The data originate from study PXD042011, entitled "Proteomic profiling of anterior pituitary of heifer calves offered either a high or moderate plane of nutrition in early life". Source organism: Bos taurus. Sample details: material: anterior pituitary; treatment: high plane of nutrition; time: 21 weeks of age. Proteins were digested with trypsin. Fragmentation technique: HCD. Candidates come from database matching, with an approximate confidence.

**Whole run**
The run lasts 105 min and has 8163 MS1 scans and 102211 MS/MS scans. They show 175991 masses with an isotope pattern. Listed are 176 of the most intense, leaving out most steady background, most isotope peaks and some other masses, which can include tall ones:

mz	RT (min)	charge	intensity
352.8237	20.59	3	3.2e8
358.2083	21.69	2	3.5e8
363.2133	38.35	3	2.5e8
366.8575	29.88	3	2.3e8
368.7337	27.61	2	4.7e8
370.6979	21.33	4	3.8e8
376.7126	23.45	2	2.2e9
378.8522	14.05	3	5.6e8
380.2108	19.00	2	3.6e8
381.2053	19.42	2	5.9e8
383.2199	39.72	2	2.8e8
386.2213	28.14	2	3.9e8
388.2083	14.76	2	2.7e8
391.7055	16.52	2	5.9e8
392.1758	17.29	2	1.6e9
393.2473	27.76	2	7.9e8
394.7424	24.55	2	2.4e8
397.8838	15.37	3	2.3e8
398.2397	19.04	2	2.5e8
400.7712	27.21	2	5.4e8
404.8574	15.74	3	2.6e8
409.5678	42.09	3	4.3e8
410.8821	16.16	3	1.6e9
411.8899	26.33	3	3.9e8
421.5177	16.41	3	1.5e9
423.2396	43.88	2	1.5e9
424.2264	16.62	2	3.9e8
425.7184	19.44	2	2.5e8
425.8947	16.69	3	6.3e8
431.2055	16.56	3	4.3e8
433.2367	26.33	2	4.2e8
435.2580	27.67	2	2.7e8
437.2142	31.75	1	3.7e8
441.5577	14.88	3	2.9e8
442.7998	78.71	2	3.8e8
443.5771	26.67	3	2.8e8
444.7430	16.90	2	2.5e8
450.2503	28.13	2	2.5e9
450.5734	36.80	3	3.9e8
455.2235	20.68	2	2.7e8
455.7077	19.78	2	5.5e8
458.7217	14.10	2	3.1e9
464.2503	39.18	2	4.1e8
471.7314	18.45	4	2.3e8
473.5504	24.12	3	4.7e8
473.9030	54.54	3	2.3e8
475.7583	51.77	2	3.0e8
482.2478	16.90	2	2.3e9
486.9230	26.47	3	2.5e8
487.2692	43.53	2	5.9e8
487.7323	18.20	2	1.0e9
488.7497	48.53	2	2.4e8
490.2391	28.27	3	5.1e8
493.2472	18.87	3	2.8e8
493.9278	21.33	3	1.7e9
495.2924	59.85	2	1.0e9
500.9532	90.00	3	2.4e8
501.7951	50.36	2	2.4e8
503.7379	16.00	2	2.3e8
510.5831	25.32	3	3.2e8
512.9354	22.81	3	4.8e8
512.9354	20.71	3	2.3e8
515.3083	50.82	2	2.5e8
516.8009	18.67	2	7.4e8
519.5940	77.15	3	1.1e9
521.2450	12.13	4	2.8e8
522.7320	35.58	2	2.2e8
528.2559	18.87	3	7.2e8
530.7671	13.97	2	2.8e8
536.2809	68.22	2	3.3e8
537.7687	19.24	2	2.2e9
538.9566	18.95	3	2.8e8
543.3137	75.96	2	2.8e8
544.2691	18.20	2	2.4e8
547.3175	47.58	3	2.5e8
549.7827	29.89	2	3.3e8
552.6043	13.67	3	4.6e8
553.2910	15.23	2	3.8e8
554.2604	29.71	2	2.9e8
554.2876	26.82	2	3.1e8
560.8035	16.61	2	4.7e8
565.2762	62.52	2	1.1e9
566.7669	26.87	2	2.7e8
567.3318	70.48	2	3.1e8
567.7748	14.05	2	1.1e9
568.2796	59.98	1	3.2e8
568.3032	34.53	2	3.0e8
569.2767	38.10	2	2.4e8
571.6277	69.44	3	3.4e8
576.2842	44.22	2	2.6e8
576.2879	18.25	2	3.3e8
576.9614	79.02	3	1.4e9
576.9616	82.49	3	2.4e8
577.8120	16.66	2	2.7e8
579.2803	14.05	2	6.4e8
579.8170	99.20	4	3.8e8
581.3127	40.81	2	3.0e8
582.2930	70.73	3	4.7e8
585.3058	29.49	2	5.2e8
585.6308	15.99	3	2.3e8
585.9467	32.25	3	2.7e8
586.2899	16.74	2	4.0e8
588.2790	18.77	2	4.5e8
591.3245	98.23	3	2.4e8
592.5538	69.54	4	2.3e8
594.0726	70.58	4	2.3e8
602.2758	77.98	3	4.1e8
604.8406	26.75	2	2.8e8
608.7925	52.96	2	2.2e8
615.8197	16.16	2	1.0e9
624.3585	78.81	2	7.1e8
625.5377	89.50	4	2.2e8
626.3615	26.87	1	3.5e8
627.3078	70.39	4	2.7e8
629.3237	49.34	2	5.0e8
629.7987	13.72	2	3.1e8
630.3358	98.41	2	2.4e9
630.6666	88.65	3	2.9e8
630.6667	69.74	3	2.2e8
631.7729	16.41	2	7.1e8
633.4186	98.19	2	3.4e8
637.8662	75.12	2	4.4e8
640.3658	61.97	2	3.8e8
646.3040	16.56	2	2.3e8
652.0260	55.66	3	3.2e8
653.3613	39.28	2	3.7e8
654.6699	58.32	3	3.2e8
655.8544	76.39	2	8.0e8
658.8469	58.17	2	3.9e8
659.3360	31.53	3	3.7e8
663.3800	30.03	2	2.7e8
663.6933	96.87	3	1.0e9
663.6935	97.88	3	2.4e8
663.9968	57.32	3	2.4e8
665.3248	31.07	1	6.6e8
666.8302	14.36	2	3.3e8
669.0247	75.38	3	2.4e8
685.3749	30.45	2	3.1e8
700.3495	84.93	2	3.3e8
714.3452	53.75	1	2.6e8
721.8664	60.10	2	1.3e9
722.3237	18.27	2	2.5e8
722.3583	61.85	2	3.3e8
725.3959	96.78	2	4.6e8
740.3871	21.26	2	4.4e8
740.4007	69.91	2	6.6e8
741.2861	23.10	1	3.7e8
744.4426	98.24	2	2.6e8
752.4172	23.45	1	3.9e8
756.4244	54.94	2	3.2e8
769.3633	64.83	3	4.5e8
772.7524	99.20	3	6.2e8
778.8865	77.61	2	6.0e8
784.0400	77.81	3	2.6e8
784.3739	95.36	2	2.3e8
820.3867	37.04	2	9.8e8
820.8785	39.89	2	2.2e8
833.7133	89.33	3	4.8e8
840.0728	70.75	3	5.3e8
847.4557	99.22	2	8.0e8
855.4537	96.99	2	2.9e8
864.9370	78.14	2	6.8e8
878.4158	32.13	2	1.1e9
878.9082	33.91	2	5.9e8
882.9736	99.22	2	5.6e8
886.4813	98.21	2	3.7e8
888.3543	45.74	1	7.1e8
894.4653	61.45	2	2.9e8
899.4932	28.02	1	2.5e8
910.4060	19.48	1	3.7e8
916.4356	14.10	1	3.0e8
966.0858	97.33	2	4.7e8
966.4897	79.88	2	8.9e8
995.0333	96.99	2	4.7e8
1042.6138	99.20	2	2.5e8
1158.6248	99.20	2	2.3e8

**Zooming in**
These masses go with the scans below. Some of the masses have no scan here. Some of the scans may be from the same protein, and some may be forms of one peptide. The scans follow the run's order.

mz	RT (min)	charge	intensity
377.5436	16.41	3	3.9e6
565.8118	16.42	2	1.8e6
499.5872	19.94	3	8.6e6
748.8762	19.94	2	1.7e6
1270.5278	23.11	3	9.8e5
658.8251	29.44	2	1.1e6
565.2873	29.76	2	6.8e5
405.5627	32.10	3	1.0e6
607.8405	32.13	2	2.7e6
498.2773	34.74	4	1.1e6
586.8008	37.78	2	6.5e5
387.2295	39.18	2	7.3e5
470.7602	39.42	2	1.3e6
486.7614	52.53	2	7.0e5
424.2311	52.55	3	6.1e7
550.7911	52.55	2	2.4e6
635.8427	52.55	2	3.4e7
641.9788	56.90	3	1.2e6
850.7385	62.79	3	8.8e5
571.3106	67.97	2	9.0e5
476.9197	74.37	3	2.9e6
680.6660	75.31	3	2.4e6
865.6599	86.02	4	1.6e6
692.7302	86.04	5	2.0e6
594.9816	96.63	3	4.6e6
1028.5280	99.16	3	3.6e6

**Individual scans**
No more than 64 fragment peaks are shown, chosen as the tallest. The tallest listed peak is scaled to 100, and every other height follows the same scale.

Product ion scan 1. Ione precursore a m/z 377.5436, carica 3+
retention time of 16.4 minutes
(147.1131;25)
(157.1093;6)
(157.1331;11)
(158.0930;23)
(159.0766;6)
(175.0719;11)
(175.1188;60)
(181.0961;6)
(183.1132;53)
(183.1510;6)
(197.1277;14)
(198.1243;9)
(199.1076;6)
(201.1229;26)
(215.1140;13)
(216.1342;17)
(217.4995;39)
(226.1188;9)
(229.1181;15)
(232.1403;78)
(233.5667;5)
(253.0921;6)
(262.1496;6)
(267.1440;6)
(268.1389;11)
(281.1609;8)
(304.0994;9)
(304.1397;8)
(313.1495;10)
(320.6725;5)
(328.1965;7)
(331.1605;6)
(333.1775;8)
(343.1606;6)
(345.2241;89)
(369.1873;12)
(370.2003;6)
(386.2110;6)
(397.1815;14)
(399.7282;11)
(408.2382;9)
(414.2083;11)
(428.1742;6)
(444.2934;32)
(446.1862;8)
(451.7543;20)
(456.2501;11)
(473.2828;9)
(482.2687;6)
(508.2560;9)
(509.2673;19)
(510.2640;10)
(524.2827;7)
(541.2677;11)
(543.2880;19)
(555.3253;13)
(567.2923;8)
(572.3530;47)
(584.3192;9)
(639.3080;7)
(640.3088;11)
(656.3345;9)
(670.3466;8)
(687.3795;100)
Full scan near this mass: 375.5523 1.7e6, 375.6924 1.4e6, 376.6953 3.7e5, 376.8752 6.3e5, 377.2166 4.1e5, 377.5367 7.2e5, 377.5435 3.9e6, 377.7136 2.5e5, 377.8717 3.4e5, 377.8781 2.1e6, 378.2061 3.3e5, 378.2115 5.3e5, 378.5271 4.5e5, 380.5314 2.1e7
Candidate sequences:
1. LDSKDQVLGR: 0.99
Source protein: Retinoic acid receptor responder protein 2 (RARRES2, Q29RS5)
Peak identities: 175.1188 is y1, 232.1403 is y2, 345.2241 is y3, 444.2934 is y4, 572.3530 is y5, 687.3795 is y6, 408.2382 is y7^2, 451.7543 is y8^2, 509.2673 is y9^2, 229.1181 is b2, 157.1093 is y1-H2O, 158.0930 is y1-NH3, 215.1140 is y2-NH3, 328.1965 is y3-NH3, 555.3253 is y5-NH3, 670.3466 is y6-NH3, 399.7282 is y7-NH3^2, 541.2677 is b5-H2O, 201.1229 is a2, 198.1243 is internal SK-H2O, 216.1342 is internal SK, 313.1495 is internal DSK-H2O, 331.1605 is internal DSK, 343.1606 is internal DQV, 446.1862 is internal DSKD

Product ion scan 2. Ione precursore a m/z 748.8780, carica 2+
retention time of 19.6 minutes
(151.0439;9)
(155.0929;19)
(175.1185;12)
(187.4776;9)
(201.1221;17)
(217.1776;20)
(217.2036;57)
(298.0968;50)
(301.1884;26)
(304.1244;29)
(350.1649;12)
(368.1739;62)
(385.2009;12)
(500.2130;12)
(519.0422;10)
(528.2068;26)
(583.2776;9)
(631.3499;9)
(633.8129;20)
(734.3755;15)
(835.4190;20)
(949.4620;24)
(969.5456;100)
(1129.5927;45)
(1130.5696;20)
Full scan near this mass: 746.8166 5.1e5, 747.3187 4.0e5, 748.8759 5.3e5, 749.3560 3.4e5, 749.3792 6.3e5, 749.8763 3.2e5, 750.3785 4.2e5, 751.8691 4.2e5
Candidate sequences:
1. MVHC(+57.02)PIQTQVQR: 0.90
Source protein: Retinoic acid receptor responder protein 2 (RARRES2, Q29RS5)
Peak identities: 175.1185 is y1, 631.3499 is y5, 969.5456 is y8, 368.1739 is b3, 528.2068 is b4, 350.1649 is b3-H2O, 500.2130 is a4, 298.0968 is internal HC(+57.02)

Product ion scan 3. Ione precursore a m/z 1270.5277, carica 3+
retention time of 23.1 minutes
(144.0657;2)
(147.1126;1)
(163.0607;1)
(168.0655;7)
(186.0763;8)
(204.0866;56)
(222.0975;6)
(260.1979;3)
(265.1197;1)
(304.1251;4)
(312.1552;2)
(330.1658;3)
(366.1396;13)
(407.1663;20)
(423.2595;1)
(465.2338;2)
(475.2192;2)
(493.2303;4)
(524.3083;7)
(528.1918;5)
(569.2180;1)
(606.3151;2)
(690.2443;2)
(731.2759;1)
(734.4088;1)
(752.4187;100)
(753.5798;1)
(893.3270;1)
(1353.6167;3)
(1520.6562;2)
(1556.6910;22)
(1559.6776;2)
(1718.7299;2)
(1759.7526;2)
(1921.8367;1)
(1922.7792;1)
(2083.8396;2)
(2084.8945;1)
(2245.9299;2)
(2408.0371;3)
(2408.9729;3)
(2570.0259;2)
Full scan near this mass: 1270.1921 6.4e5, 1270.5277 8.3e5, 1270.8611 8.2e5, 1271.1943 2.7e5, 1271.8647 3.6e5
Candidate sequences: none found

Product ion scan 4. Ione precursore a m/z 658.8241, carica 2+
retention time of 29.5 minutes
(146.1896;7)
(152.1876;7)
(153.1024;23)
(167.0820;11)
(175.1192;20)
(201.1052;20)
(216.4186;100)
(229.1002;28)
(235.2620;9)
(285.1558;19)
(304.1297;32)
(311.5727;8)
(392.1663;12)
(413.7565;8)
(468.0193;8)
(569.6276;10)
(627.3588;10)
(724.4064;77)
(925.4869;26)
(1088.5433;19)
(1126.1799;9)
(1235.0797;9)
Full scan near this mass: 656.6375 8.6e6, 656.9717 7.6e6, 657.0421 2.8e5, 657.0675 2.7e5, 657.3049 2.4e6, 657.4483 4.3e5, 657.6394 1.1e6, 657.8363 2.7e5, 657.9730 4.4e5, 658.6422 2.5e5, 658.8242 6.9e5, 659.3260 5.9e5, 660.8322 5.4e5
Candidate sequences:
1. PMYSNPPINGAR: 0.90
Source protein: Aspartate aminotransferase, mitochondrial (GOT2, P12344)
Peak identities: 175.1192 is y1, 627.3588 is y6, 724.4064 is y7, 925.4869 is y9, 1088.5433 is y10, 229.1002 is b2, 392.1663 is b3, 201.1052 is a2, 285.1558 is internal ING

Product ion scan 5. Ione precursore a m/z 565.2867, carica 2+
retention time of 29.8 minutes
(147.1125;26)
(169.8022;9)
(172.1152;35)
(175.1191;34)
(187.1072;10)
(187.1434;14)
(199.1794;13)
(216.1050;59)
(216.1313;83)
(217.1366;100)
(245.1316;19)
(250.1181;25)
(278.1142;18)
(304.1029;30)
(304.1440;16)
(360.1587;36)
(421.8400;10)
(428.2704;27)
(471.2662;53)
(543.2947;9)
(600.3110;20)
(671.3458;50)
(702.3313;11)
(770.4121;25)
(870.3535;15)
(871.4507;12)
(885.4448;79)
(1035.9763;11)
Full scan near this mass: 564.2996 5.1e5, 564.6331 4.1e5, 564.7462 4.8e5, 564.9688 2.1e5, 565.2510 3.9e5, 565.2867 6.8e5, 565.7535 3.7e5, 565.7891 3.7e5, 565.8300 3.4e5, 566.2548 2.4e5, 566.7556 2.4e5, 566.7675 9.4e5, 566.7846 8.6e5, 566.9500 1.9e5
Candidate sequences:
1. MIDVAEPAQR: 0.99
Source protein: Pumilio homolog 1 (PUM1, E1BE82)
Peak identities: 175.1191 is y1, 471.2662 is y4, 600.3110 is y5, 671.3458 is y6, 770.4121 is y7, 885.4448 is y8, 245.1316 is b2, 360.1587 is b3, 217.1366 is a2

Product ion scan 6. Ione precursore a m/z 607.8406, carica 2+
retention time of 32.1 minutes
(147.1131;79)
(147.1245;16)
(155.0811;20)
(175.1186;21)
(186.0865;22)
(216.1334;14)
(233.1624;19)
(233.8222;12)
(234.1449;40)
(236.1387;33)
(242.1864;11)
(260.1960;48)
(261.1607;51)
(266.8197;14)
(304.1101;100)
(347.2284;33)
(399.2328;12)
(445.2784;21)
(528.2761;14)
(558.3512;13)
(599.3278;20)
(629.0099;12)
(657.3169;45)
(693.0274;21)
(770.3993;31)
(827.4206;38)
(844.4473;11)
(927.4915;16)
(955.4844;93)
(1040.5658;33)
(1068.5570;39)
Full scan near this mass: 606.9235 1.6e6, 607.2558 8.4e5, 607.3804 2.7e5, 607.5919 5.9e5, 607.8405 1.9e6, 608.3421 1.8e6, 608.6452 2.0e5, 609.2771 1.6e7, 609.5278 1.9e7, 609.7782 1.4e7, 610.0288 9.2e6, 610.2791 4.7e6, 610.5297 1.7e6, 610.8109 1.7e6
Candidate sequences:
1. RLEEELGQLK: 0.99
Source protein: Cytoskeleton associated protein 4 (CKAP4, F1ME65)
Peak identities: 147.1131 is y1, 260.1960 is y2, 445.2784 is y4, 558.3512 is y5, 399.2328 is b3, 528.2761 is b4, 657.3169 is b5, 770.3993 is b6, 827.4206 is b7, 955.4844 is b8, 1068.5570 is b9, 242.1864 is y2-H2O, 1040.5658 is y9-H2O, 599.3278 is p-NH3^2, 186.0865 is internal GQ

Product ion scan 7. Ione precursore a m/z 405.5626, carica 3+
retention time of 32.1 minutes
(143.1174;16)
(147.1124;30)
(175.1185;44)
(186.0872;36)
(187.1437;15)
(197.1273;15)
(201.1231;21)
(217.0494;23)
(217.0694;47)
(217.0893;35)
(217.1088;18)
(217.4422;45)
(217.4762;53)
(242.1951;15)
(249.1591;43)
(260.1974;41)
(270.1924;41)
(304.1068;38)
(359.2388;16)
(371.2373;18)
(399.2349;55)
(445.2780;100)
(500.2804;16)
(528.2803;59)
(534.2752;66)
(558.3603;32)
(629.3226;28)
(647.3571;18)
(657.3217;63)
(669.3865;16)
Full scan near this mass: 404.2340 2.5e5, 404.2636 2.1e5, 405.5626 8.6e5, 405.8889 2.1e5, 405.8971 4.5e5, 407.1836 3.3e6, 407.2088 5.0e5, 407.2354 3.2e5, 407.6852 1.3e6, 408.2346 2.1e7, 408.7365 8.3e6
Same neutral mass as scan 6, in a different charge state and at about the same time. Shared peaks include that scan's b3, b4, b5, y1, y2, y4 and y5.
Candidate sequences:
1. RLEEELGQLK: 0.99
Source protein: Cytoskeleton associated protein 4 (CKAP4, F1ME65)
Peak identities: 147.1124 is y1, 260.1974 is y2, 445.2780 is y4, 558.3603 is y5, 270.1924 is b2, 399.2349 is b3, 528.2803 is b4, 657.3217 is b5, 669.3865 is y6-H2O, 242.1951 is a2, 371.2373 is a3, 500.2804 is a4, 629.3226 is a5, 186.0872 is internal GQ

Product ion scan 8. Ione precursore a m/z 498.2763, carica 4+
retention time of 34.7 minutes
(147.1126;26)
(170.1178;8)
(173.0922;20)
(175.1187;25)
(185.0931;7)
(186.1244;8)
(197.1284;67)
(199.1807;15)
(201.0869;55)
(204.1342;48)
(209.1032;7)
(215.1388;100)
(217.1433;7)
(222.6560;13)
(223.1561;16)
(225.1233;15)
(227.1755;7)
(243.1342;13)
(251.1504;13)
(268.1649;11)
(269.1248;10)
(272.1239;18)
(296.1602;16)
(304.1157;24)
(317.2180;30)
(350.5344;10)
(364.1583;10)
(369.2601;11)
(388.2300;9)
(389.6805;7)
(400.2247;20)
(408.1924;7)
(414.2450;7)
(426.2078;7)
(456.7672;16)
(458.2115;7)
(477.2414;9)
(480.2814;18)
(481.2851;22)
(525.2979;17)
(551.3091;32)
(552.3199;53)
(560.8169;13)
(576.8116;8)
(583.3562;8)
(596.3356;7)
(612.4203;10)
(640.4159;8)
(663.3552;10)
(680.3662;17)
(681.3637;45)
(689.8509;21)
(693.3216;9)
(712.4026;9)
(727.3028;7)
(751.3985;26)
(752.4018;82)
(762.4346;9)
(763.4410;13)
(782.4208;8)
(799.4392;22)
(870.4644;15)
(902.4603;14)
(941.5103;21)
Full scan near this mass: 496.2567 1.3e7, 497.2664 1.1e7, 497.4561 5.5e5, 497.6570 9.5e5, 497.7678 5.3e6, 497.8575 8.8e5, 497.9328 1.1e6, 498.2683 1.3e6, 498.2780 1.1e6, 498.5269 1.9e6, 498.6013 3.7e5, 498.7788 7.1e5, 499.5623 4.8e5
Candidate sequences:
1. ILRAEESAAHLPEEIRR: 0.99
Source protein: Cytoskeleton associated protein 4 (CKAP4, F1ME65)
Peak identities: 175.1187 is y1, 222.6560 is y3^2, 456.7672 is y7^2, 525.2979 is y8^2, 350.5344 is y8^3, 560.8169 is y9^2, 227.1755 is b2, 583.3562 is b5, 712.4026 is b6, 799.4392 is b7, 400.2247 is b7^2, 870.4644 is b8, 941.5103 is b9, 596.3356 is b11^2, 782.4208 is y6-NH3, 199.1807 is a2
Apparently also in the isolation window: EIAEAYLGK, charge 2, m/z 497.27; its peaks: 147.1126 is y1, 204.1342 is y2, 243.1342 is b2, 317.2180 is y3, 480.2814 is y4, 680.3662 is y6, 751.3985 is y7

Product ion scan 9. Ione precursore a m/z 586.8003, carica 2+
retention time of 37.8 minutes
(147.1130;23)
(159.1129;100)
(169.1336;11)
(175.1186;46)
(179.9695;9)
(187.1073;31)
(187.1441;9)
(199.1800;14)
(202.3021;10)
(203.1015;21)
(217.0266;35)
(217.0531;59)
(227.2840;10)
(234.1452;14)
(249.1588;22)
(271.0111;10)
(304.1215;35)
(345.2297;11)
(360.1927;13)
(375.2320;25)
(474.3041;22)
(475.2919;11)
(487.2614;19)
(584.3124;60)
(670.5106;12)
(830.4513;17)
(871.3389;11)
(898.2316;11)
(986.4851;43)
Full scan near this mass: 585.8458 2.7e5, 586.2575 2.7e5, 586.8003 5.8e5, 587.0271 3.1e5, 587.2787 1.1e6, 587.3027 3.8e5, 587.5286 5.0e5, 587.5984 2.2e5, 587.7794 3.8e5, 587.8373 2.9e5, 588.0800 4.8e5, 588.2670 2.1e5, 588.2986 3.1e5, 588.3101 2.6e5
Candidate sequences:
1. SVGGSFYLQSK: 0.70
Source protein: Mitochondria-associated granulocyte macrophage CSF-signaling molecule (PAM16, F2Z4I9), if the peptide is right
Peak identities: 147.1130 is y1, 234.1452 is y2, 475.2919 is y4, 986.4851 is y9, 187.1073 is b2, 159.1129 is a2

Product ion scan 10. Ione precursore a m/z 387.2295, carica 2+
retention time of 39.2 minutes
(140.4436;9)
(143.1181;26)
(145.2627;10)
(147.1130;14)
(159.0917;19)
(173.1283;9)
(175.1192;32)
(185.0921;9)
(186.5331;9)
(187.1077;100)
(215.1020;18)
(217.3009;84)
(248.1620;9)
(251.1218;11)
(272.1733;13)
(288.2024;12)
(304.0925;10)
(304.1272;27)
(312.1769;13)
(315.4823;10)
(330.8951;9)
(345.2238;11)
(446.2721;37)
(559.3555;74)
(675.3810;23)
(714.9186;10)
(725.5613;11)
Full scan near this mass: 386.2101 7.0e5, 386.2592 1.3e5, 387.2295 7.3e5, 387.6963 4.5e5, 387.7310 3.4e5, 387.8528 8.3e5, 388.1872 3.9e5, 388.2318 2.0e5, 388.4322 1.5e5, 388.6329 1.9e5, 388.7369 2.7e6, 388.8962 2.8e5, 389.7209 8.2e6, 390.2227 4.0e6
Candidate sequences:
1. DVLTGLR: 0.95
2. DVITGLR: 0.05
The sequence fits with Ile and with Leu.
Source protein: Complement component C6 (C6, Q29RU4)
Peak identities (best match): 175.1192 is y1, 288.2024 is y2, 345.2238 is y3, 446.2721 is y4, 559.3555 is y5, 215.1020 is b2, 187.1077 is a2

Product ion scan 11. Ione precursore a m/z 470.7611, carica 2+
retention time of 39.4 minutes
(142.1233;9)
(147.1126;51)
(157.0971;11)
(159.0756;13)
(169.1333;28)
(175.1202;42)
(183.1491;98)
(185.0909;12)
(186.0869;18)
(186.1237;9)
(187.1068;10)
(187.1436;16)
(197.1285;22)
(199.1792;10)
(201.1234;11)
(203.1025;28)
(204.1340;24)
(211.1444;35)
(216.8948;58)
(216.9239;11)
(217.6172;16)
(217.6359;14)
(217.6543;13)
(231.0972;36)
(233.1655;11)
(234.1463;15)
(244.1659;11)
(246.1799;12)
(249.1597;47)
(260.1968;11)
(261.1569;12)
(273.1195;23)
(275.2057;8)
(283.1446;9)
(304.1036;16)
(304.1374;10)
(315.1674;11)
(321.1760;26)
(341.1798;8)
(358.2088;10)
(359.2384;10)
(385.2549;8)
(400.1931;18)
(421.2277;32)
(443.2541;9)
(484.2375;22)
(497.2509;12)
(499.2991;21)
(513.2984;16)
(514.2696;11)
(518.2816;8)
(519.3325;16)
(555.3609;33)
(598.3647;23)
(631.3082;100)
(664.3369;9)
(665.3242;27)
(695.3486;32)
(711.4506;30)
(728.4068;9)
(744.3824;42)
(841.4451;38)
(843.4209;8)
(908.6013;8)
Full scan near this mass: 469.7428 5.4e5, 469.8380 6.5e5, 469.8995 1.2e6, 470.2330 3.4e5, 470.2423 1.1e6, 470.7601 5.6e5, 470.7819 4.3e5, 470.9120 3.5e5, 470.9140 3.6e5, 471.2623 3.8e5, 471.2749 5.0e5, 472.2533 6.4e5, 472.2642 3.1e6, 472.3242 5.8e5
Candidate sequences:
1. VPIFYSSK: 0.99
Source protein: Complement component C6 (C6, Q29RU4)
Peak identities: 147.1126 is y1, 234.1463 is y2, 321.1760 is y3, 484.2375 is y4, 631.3082 is y5, 744.3824 is y6, 841.4451 is y7, 421.2277 is y7^2, 197.1285 is b2, 169.1333 is a2

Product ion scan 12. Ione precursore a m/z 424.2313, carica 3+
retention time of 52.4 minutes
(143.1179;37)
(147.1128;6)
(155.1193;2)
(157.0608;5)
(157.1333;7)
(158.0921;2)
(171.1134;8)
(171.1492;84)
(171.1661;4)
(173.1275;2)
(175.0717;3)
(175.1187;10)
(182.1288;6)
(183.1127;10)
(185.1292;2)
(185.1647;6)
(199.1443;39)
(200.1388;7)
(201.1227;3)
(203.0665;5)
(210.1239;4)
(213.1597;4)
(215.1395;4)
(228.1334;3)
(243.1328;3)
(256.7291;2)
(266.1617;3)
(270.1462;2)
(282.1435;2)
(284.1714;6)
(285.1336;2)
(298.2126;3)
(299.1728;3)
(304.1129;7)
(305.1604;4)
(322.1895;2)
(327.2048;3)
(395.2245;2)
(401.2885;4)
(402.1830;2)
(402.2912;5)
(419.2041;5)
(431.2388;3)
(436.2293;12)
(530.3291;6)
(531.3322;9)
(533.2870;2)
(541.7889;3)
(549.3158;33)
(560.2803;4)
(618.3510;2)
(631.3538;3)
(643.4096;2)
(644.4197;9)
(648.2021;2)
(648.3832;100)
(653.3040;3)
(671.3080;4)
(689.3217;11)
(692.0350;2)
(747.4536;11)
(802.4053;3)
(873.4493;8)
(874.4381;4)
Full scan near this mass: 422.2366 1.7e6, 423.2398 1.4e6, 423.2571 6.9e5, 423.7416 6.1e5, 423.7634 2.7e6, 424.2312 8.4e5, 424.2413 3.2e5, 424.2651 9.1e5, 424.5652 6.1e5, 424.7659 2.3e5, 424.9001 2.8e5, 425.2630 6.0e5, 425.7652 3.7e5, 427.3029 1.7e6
Candidate sequences:
1. GLQVALEEFHK: 0.99
Source protein: Retinoic acid receptor responder protein 2 (RARRES2, Q29RS5)
Peak identities: 147.1128 is y1, 284.1714 is y2, 431.2388 is y3, 560.2803 is y4, 689.3217 is y5, 802.4053 is y6, 873.4493 is y7, 171.1134 is b2, 299.1728 is b3, 266.1617 is y2-H2O, 671.3080 is y5-H2O, 541.7889 is y9-H2O^2, 282.1435 is b3-NH3, 143.1179 is a2
Apparently also in the isolation window: VVVLNFR, charge 2, m/z 423.76; its peaks: 175.1187 is y1, 199.1443 is b2, 298.2126 is b3, 322.1895 is y2, 436.2293 is y3, 549.3158 is y4, 648.3832 is y5, 747.4536 is y6

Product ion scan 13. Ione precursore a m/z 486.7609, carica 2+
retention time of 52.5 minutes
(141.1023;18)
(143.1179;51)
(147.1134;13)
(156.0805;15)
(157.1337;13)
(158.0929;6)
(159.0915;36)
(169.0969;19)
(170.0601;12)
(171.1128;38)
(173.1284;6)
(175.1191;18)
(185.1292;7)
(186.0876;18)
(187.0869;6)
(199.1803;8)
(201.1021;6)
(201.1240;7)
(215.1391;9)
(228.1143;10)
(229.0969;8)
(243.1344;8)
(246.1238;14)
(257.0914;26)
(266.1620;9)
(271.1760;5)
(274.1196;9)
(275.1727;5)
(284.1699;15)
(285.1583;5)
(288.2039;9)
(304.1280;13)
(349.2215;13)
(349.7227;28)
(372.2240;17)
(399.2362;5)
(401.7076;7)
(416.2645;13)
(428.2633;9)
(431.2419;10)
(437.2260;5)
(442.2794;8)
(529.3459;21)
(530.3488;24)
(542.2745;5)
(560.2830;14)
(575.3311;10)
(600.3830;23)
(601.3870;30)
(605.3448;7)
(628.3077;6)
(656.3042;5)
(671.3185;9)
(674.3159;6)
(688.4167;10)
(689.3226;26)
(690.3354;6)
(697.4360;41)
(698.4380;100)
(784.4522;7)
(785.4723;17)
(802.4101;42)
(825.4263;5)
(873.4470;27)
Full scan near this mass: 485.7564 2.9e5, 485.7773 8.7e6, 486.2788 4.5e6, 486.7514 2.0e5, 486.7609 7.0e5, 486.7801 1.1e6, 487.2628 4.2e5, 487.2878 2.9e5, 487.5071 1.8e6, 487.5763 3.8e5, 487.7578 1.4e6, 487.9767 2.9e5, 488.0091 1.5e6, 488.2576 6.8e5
Relative to scan 12, the neutral mass is about 298.16 Da lighter. The two peak together, so the shorter may have broken off the longer in the ion source. Shared peaks include scan 12's y1, y2, y3, y4, y5, y6 and y7.
Candidate sequences:
1. VALEEFHK: 0.99
Source protein: Retinoic acid receptor responder protein 2 (RARRES2, Q29RS5)
Peak identities: 147.1134 is y1, 284.1699 is y2, 431.2419 is y3, 560.2830 is y4, 689.3226 is y5, 802.4101 is y6, 401.7076 is y6^2, 873.4470 is y7, 437.2260 is y7^2, 171.1128 is b2, 542.2745 is b5, 266.1620 is y2-H2O, 671.3185 is y5-H2O, 143.1179 is a2

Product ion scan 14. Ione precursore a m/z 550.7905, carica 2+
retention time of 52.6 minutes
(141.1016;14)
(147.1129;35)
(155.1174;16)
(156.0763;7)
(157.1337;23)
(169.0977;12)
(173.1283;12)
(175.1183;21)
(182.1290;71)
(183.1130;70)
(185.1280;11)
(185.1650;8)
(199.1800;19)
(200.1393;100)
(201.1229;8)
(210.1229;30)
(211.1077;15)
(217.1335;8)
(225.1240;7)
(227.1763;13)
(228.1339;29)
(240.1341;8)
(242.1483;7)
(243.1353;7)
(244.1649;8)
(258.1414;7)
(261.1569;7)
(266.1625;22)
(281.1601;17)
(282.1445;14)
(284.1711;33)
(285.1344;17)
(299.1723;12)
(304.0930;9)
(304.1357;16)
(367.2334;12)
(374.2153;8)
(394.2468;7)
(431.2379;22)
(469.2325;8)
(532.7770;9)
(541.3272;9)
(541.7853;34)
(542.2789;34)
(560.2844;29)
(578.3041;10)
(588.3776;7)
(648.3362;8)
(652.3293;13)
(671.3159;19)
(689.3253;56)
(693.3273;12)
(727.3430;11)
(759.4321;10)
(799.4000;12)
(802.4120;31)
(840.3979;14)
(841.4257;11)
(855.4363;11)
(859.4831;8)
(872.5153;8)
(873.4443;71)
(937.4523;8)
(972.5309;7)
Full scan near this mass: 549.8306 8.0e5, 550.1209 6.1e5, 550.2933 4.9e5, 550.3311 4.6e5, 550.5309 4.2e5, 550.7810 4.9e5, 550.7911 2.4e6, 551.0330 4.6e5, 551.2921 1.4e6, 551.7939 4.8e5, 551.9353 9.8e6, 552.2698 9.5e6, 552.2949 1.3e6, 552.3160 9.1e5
Compared with scan 13, this peptide measures about 128.06 Da heavier. The two peak together, so the shorter may have broken off the longer in the ion source. Recurring here: that scan's y1, y2, y3, y4, y5, y6 and y7. Moved by the same mass: that scan's b2 to 299.1723 (b3 here).
Candidate sequences:
1. QVALEEFHK: 0.99
Source protein: Retinoic acid receptor responder protein 2 (RARRES2, Q29RS5)
Peak identities: 147.1129 is y1, 284.1711 is y2, 431.2379 is y3, 560.2844 is y4, 689.3253 is y5, 802.4120 is y6, 873.4443 is y7, 972.5309 is y8, 228.1339 is b2, 299.1723 is b3, 266.1625 is y2-H2O, 671.3159 is y5-H2O, 855.4363 is y7-H2O, 210.1229 is b2-H2O, 211.1077 is b2-NH3, 281.1601 is b3-H2O, 282.1445 is b3-NH3, 394.2468 is b4-H2O, 652.3293 is b6-H2O, 799.4000 is b7-H2O, 937.4523 is b8-NH3, 469.2325 is b8-NH3^2, 200.1393 is a2, 541.7853 is p-H2O^2, 542.2789 is p-NH3^2, 157.1337 is internal AL-CO, 185.1280 is internal AL, 225.1240 is internal LE-H2O, 243.1353 is internal LE, 285.1344 is internal FH

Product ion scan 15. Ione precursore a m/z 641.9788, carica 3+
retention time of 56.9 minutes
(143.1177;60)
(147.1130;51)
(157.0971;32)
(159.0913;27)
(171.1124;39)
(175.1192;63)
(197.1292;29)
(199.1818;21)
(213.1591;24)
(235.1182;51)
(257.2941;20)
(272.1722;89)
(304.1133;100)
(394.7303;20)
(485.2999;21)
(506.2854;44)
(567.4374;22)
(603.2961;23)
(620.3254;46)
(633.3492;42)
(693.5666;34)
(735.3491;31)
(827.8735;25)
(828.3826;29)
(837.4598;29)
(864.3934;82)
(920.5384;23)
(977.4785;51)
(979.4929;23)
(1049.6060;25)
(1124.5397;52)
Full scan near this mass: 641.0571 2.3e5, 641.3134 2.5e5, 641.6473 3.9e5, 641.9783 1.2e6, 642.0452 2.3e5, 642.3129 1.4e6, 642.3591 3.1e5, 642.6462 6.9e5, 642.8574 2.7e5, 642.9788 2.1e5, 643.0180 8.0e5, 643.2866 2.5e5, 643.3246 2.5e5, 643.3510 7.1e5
Candidate sequences:
1. VGIEDASQFIEDNPHPR: 0.99
Source protein: WD repeat-containing protein 35 (WDR35, A0A3Q1LWP8)
Peak identities: 175.1192 is y1, 272.1722 is y2, 506.2854 is y4, 620.3254 is y5, 735.3491 is y6, 864.3934 is y7, 977.4785 is y8, 1124.5397 is y9, 827.8735 is y14^2, 157.0971 is b2, 603.2961 is y5-NH3, 143.1177 is internal GI-CO, 171.1124 is internal GI, 235.1182 is internal PH, 828.3826 is y14^2 M+1

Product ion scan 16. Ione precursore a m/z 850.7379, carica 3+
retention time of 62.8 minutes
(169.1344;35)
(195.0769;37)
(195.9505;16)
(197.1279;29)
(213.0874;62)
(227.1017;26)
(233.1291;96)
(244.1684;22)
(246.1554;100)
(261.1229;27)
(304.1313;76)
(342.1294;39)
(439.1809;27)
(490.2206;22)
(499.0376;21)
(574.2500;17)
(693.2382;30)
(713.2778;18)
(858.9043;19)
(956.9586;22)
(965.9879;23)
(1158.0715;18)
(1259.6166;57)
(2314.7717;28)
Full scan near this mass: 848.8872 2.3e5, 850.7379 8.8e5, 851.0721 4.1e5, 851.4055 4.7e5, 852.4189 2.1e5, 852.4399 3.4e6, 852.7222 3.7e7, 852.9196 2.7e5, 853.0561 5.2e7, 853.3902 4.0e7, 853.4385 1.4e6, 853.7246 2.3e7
Candidate sequences: none found

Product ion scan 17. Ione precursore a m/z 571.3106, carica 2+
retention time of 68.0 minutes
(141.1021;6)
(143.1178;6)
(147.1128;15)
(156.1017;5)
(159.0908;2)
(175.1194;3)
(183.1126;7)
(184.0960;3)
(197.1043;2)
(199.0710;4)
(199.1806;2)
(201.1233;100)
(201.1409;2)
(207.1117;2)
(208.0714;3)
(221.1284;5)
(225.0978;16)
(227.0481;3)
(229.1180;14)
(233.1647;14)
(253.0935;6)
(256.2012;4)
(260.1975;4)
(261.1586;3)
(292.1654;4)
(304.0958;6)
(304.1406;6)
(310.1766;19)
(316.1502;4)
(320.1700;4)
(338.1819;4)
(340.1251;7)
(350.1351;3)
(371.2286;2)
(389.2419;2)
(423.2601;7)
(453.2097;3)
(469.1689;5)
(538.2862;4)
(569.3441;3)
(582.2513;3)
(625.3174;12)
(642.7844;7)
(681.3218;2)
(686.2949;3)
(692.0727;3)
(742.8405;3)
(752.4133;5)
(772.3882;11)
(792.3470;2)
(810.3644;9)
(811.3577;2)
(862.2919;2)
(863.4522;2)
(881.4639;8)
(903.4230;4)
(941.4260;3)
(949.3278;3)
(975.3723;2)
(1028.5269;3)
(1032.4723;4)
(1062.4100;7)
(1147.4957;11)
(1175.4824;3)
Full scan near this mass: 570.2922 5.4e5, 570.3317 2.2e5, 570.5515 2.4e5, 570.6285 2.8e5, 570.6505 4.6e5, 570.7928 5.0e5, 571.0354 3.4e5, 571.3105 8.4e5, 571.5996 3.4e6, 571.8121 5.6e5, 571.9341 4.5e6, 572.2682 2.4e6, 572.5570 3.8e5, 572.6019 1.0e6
Candidate sequences:
1. LFESYIELK: 0.90
Source protein: Exocyst complex component 2 (EXOC2, E1BDW9)
Peak identities: 147.1128 is y1, 260.1975 is y2, 389.2419 is y3, 752.4133 is y6, 881.4639 is y7, 1028.5269 is y8, 261.1586 is b2, 371.2286 is y3-H2O, 863.4522 is y7-H2O, 233.1647 is a2
Apparently also in the isolation window: DLISHDEMFSDIYK, charge 3, m/z 571.60; its peaks: 229.1180 is b2, 310.1766 is y2, 423.2601 is y3, 538.2862 is y4, 625.3174 is y5, 681.3218 is b6, 772.3882 is y6, 810.3644 is b7, 903.4230 is y7, 1032.4723 is y8, 1147.4957 is y9

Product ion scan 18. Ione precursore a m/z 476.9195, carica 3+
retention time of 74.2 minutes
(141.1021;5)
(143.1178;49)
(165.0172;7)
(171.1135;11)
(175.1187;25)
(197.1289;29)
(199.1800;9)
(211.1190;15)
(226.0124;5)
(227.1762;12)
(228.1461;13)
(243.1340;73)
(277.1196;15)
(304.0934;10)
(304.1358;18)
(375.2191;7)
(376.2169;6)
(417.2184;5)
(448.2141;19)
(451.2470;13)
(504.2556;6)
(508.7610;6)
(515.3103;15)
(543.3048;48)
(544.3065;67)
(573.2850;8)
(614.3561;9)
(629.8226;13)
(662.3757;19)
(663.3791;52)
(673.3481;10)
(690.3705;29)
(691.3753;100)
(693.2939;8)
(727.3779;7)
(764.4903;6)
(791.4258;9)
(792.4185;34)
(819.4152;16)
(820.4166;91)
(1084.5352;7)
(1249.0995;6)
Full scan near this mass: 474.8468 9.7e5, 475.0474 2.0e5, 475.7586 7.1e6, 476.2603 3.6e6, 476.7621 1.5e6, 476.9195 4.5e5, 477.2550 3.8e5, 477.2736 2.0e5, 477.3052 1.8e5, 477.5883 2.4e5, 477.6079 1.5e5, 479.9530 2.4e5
Candidate sequences:
1. GLLEDLRNDLDR: 0.90
Source protein: Cytoskeleton associated protein 4 (CKAP4, F1ME65)
Peak identities: 175.1187 is y1, 451.2470 is y7^2, 508.7610 is y8^2, 573.2850 is y9^2, 629.8226 is y10^2, 171.1135 is b2, 143.1178 is a2

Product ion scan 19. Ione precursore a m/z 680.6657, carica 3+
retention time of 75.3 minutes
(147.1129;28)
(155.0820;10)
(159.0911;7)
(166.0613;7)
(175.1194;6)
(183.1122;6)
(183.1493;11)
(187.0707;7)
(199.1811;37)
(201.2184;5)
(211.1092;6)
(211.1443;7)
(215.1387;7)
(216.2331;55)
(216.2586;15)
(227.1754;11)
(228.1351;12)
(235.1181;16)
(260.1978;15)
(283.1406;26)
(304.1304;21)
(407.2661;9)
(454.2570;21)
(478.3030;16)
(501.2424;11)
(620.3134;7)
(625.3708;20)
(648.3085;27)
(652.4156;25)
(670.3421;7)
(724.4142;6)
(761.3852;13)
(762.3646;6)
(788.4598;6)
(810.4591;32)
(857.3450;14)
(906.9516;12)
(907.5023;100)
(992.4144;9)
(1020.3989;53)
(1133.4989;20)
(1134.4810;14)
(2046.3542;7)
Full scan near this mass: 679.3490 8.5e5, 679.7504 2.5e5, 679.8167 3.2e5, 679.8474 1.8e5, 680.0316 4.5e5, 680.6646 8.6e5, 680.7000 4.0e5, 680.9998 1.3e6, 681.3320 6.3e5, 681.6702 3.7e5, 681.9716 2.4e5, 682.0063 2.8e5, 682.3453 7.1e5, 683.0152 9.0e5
Candidate sequences:
1. AGEDPHSYYLPGQFAFIK: 0.99
Source protein: Retinoic acid receptor responder protein 2 (RARRES2, Q29RS5)
Peak identities: 147.1129 is y1, 260.1978 is y2, 407.2661 is y3, 478.3030 is y4, 625.3708 is y5, 810.4591 is y7, 907.5023 is y8, 454.2570 is y8^2, 304.1304 is b6^2, 857.3450 is b8, 1020.3989 is b9, 1133.4989 is b10, 992.4144 is a9, 155.0820 is internal PG, 183.1493 is internal LP-CO, 187.0707 is internal GE, 211.1443 is internal LP, 235.1181 is internal PH, 283.1406 is internal PGQ

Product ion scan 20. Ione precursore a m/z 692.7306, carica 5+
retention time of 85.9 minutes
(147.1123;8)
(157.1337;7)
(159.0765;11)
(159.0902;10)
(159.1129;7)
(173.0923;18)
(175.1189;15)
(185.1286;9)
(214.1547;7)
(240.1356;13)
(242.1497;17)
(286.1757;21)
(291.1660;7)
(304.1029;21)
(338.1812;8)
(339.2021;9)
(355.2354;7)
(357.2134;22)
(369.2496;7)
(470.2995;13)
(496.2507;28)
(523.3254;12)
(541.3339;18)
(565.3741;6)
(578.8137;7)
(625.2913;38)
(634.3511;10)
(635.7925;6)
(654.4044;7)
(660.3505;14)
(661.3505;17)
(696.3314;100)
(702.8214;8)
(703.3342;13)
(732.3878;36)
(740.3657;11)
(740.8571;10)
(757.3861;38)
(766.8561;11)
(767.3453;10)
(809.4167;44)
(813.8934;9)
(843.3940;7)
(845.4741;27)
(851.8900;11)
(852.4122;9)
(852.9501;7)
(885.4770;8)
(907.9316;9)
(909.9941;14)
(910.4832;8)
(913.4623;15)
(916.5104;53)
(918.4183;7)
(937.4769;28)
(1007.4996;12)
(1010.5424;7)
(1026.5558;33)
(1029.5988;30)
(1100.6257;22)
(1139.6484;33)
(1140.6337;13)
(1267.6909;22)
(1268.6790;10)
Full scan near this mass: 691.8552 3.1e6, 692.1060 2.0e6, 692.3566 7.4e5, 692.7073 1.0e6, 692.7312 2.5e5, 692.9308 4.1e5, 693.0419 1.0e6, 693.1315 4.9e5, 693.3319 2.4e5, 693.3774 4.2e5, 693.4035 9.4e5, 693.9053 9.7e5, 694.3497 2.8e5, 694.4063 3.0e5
Candidate sequences:
1. EGSSHNWQHIIDQIGMFC(+57.02)YTGLKPEQVER: 0.90
Source protein: Aspartate aminotransferase, mitochondrial (GOT2, P12344)
Peak identities: 175.1189 is y1, 757.3861 is y6, 885.4770 is y7, 578.8137 is y10^2, 660.3505 is y11^2, 740.3657 is y12^2, 813.8934 is y13^2, 907.9316 is y15^2, 702.8214 is b12^2, 766.8561 is b13^2, 851.8900 is b15^2, 843.3940 is b15-NH3^2, 159.0765 is a2, 159.0902 is immonium W
Apparently also in the isolation window: TALALAIAQELGSK, charge 2, m/z 693.40; its peaks: 147.1123 is y1, 173.0923 is b2, 286.1757 is b3, 291.1660 is y3, 357.2134 is b4, 470.2995 is b5, 541.3339 is b6, 661.3505 is y6, 732.3878 is y7, 845.4741 is y8, 916.5104 is y9, 1029.5988 is y10, 1100.6257 is y11

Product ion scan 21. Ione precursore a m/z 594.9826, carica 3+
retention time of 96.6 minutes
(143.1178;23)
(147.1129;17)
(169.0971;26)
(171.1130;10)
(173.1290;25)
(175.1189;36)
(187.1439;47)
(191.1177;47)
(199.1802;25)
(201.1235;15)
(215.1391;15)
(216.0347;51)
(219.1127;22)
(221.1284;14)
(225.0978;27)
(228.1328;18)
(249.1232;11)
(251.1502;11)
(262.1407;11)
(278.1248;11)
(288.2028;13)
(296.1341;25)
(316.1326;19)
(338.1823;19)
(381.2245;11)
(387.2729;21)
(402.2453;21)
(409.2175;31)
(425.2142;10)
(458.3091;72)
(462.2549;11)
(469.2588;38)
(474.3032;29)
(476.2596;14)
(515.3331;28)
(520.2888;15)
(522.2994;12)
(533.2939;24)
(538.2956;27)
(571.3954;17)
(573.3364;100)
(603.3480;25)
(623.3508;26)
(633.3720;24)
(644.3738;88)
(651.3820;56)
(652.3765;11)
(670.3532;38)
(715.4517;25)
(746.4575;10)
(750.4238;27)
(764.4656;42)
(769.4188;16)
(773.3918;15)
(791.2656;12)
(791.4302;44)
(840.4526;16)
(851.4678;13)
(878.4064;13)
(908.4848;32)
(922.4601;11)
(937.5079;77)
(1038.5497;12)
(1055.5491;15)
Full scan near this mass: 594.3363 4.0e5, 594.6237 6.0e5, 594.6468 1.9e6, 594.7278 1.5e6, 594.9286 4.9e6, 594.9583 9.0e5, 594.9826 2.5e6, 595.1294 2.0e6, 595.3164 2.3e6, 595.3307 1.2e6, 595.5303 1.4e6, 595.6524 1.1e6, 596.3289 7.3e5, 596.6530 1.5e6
Candidate sequences:
1. VQSLQATFGTFESLVR: 0.98
Source protein: Cytoskeleton associated protein 4 (CKAP4, F1ME65)
Peak identities: 175.1189 is y1, 387.2729 is y3, 474.3032 is y4, 603.3480 is y5, 750.4238 is y6, 851.4678 is y7, 908.4848 is y8, 1055.5491 is y9, 228.1328 is b2, 538.2956 is b5-H2O
Apparently also in the isolation window: LLSHSLLVTLASHLPSDFTPAVHASLDK, charge 5, m/z 594.73; its peaks: 147.1129 is y1, 262.1407 is y2, 462.2549 is y4, 533.2939 is y5, 651.3820 is b6, 670.3532 is y6, 764.4656 is b7, 769.4188 is y7, 840.4526 is y8, 937.5079 is y9

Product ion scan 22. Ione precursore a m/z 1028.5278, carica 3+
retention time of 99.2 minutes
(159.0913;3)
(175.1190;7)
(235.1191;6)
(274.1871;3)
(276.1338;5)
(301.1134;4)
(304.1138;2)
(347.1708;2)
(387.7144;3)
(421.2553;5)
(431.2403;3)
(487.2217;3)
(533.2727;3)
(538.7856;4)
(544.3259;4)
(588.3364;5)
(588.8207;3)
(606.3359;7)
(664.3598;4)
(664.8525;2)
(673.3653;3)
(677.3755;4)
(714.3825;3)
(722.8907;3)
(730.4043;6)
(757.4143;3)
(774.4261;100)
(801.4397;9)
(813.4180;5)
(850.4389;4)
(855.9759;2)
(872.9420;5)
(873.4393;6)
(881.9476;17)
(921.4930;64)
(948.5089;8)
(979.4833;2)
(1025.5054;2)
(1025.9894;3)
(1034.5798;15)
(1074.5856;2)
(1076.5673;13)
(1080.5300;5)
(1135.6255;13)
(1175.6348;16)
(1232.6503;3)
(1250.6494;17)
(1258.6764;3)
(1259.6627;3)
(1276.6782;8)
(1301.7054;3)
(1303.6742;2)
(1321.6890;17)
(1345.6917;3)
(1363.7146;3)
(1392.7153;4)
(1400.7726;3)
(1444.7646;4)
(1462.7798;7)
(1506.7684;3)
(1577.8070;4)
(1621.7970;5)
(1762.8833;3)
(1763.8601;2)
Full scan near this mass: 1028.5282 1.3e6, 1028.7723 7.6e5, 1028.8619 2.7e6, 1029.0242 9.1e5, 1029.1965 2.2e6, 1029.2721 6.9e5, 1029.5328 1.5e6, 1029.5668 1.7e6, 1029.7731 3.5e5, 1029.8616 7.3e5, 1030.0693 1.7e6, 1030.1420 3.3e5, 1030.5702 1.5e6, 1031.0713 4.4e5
Candidate sequences:
1. HPPVLWAFQVTSVDNAADTLFPAGQFVR: 0.99
Source protein: Retinoic acid receptor responder protein 2 (RARRES2, Q29RS5)
Peak identities: 175.1190 is y1, 274.1871 is y2, 421.2553 is y3, 606.3359 is y5, 677.3755 is y6, 774.4261 is y7, 387.7144 is y7^2, 921.4930 is y8, 1034.5798 is y9, 1135.6255 is y10, 1250.6494 is y11, 1321.6890 is y12, 1392.7153 is y13, 1506.7684 is y14, 1621.7970 is y15, 235.1191 is b2, 431.2403 is b4, 544.3259 is b5, 730.4043 is b6, 801.4397 is b7, 948.5089 is b8, 1076.5673 is b9, 538.7856 is b9^2, 1175.6348 is b10, 1276.6782 is b11, 1363.7146 is b12, 1462.7798 is b13, 1577.8070 is b14, 1762.8833 is b16, 881.9476 is b16^2, 1025.5054 is b19^2, 1232.6503 is y11-H2O, 1303.6742 is y12-H2O, 1258.6764 is b11-H2O, 1259.6627 is b11-NH3, 1444.7646 is b13-H2O, 722.8907 is b13-H2O^2, 872.9420 is b16-H2O^2, 873.4393 is b16-NH3^2, 276.1338 is internal FQ, 301.1134 is internal DNA, 347.1708 is internal AFQ, 159.0913 is immonium W
Apparently also in the isolation window: NGSITQIPILTMPNDDITHPIPDLTGYITEGQIYVDR, charge 4, m/z 1028.52; its peaks: 714.3825 is b7, 850.4389 is y7, 979.4833 is y8, 1080.5300 is y9

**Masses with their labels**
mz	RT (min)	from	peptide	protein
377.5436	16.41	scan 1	LDSKDQVLGR	RARRES2
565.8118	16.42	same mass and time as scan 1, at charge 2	LDSKDQVLGR	RARRES2
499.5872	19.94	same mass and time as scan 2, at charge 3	MVHC(+57.02)PIQTQVQR	RARRES2
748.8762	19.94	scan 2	MVHC(+57.02)PIQTQVQR	RARRES2
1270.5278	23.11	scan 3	unassigned	-
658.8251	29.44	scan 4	PMYSNPPINGAR	GOT2
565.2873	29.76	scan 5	MIDVAEPAQR	PUM1
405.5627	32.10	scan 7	RLEEELGQLK	CKAP4
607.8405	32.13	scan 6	RLEEELGQLK	CKAP4
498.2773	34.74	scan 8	ILRAEESAAHLPEEIRR	CKAP4
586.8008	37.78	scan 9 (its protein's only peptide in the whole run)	SVGGSFYLQSK (uncertain)	PAM16, if the peptide is right (rests on one peptide)
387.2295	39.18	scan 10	DVLTGLR	C6
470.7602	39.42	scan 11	VPIFYSSK	C6
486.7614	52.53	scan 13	VALEEFHK	RARRES2
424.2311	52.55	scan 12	GLQVALEEFHK	RARRES2
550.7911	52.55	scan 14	QVALEEFHK	RARRES2
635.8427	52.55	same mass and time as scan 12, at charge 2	GLQVALEEFHK	RARRES2
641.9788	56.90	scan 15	VGIEDASQFIEDNPHPR	WDR35
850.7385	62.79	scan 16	unassigned	-
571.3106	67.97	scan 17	LFESYIELK	EXOC2
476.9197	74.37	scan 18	GLLEDLRNDLDR	CKAP4
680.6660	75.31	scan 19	AGEDPHSYYLPGQFAFIK	RARRES2
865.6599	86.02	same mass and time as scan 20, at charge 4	EGSSHNWQHIIDQIGMFC(+57.02)YTGLKPEQVER	GOT2
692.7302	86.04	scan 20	EGSSHNWQHIIDQIGMFC(+57.02)YTGLKPEQVER	GOT2
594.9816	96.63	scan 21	VQSLQATFGTFESLVR	CKAP4
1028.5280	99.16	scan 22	HPPVLWAFQVTSVDNAADTLFPAGQFVR	RARRES2

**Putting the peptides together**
- Scans 1, 2, 12, 13, 14, 19 and 22: 7 peptides of Retinoic acid receptor responder protein 2 (RARRES2, Q29RS5). These scans cover residues 29-67, 104-125 and 141-158 of its 162 residues.
- Scans 4 and 20: 2 peptides of Aspartate aminotransferase, mitochondrial (GOT2, P12344). These scans cover residues 314-325 and 365-393 of its 430 residues.
- Scans 6, 7, 8, 18 and 21: 4 peptides of Cytoskeleton associated protein 4 (CKAP4, F1ME65). These scans cover residues 152-167, 346-371 and 566-577 of its 589 residues.
- Scans 10 and 11: 2 peptides of Complement component C6 (C6, Q29RU4). These scans cover residues 281-288 and 764-770 of its 932 residues.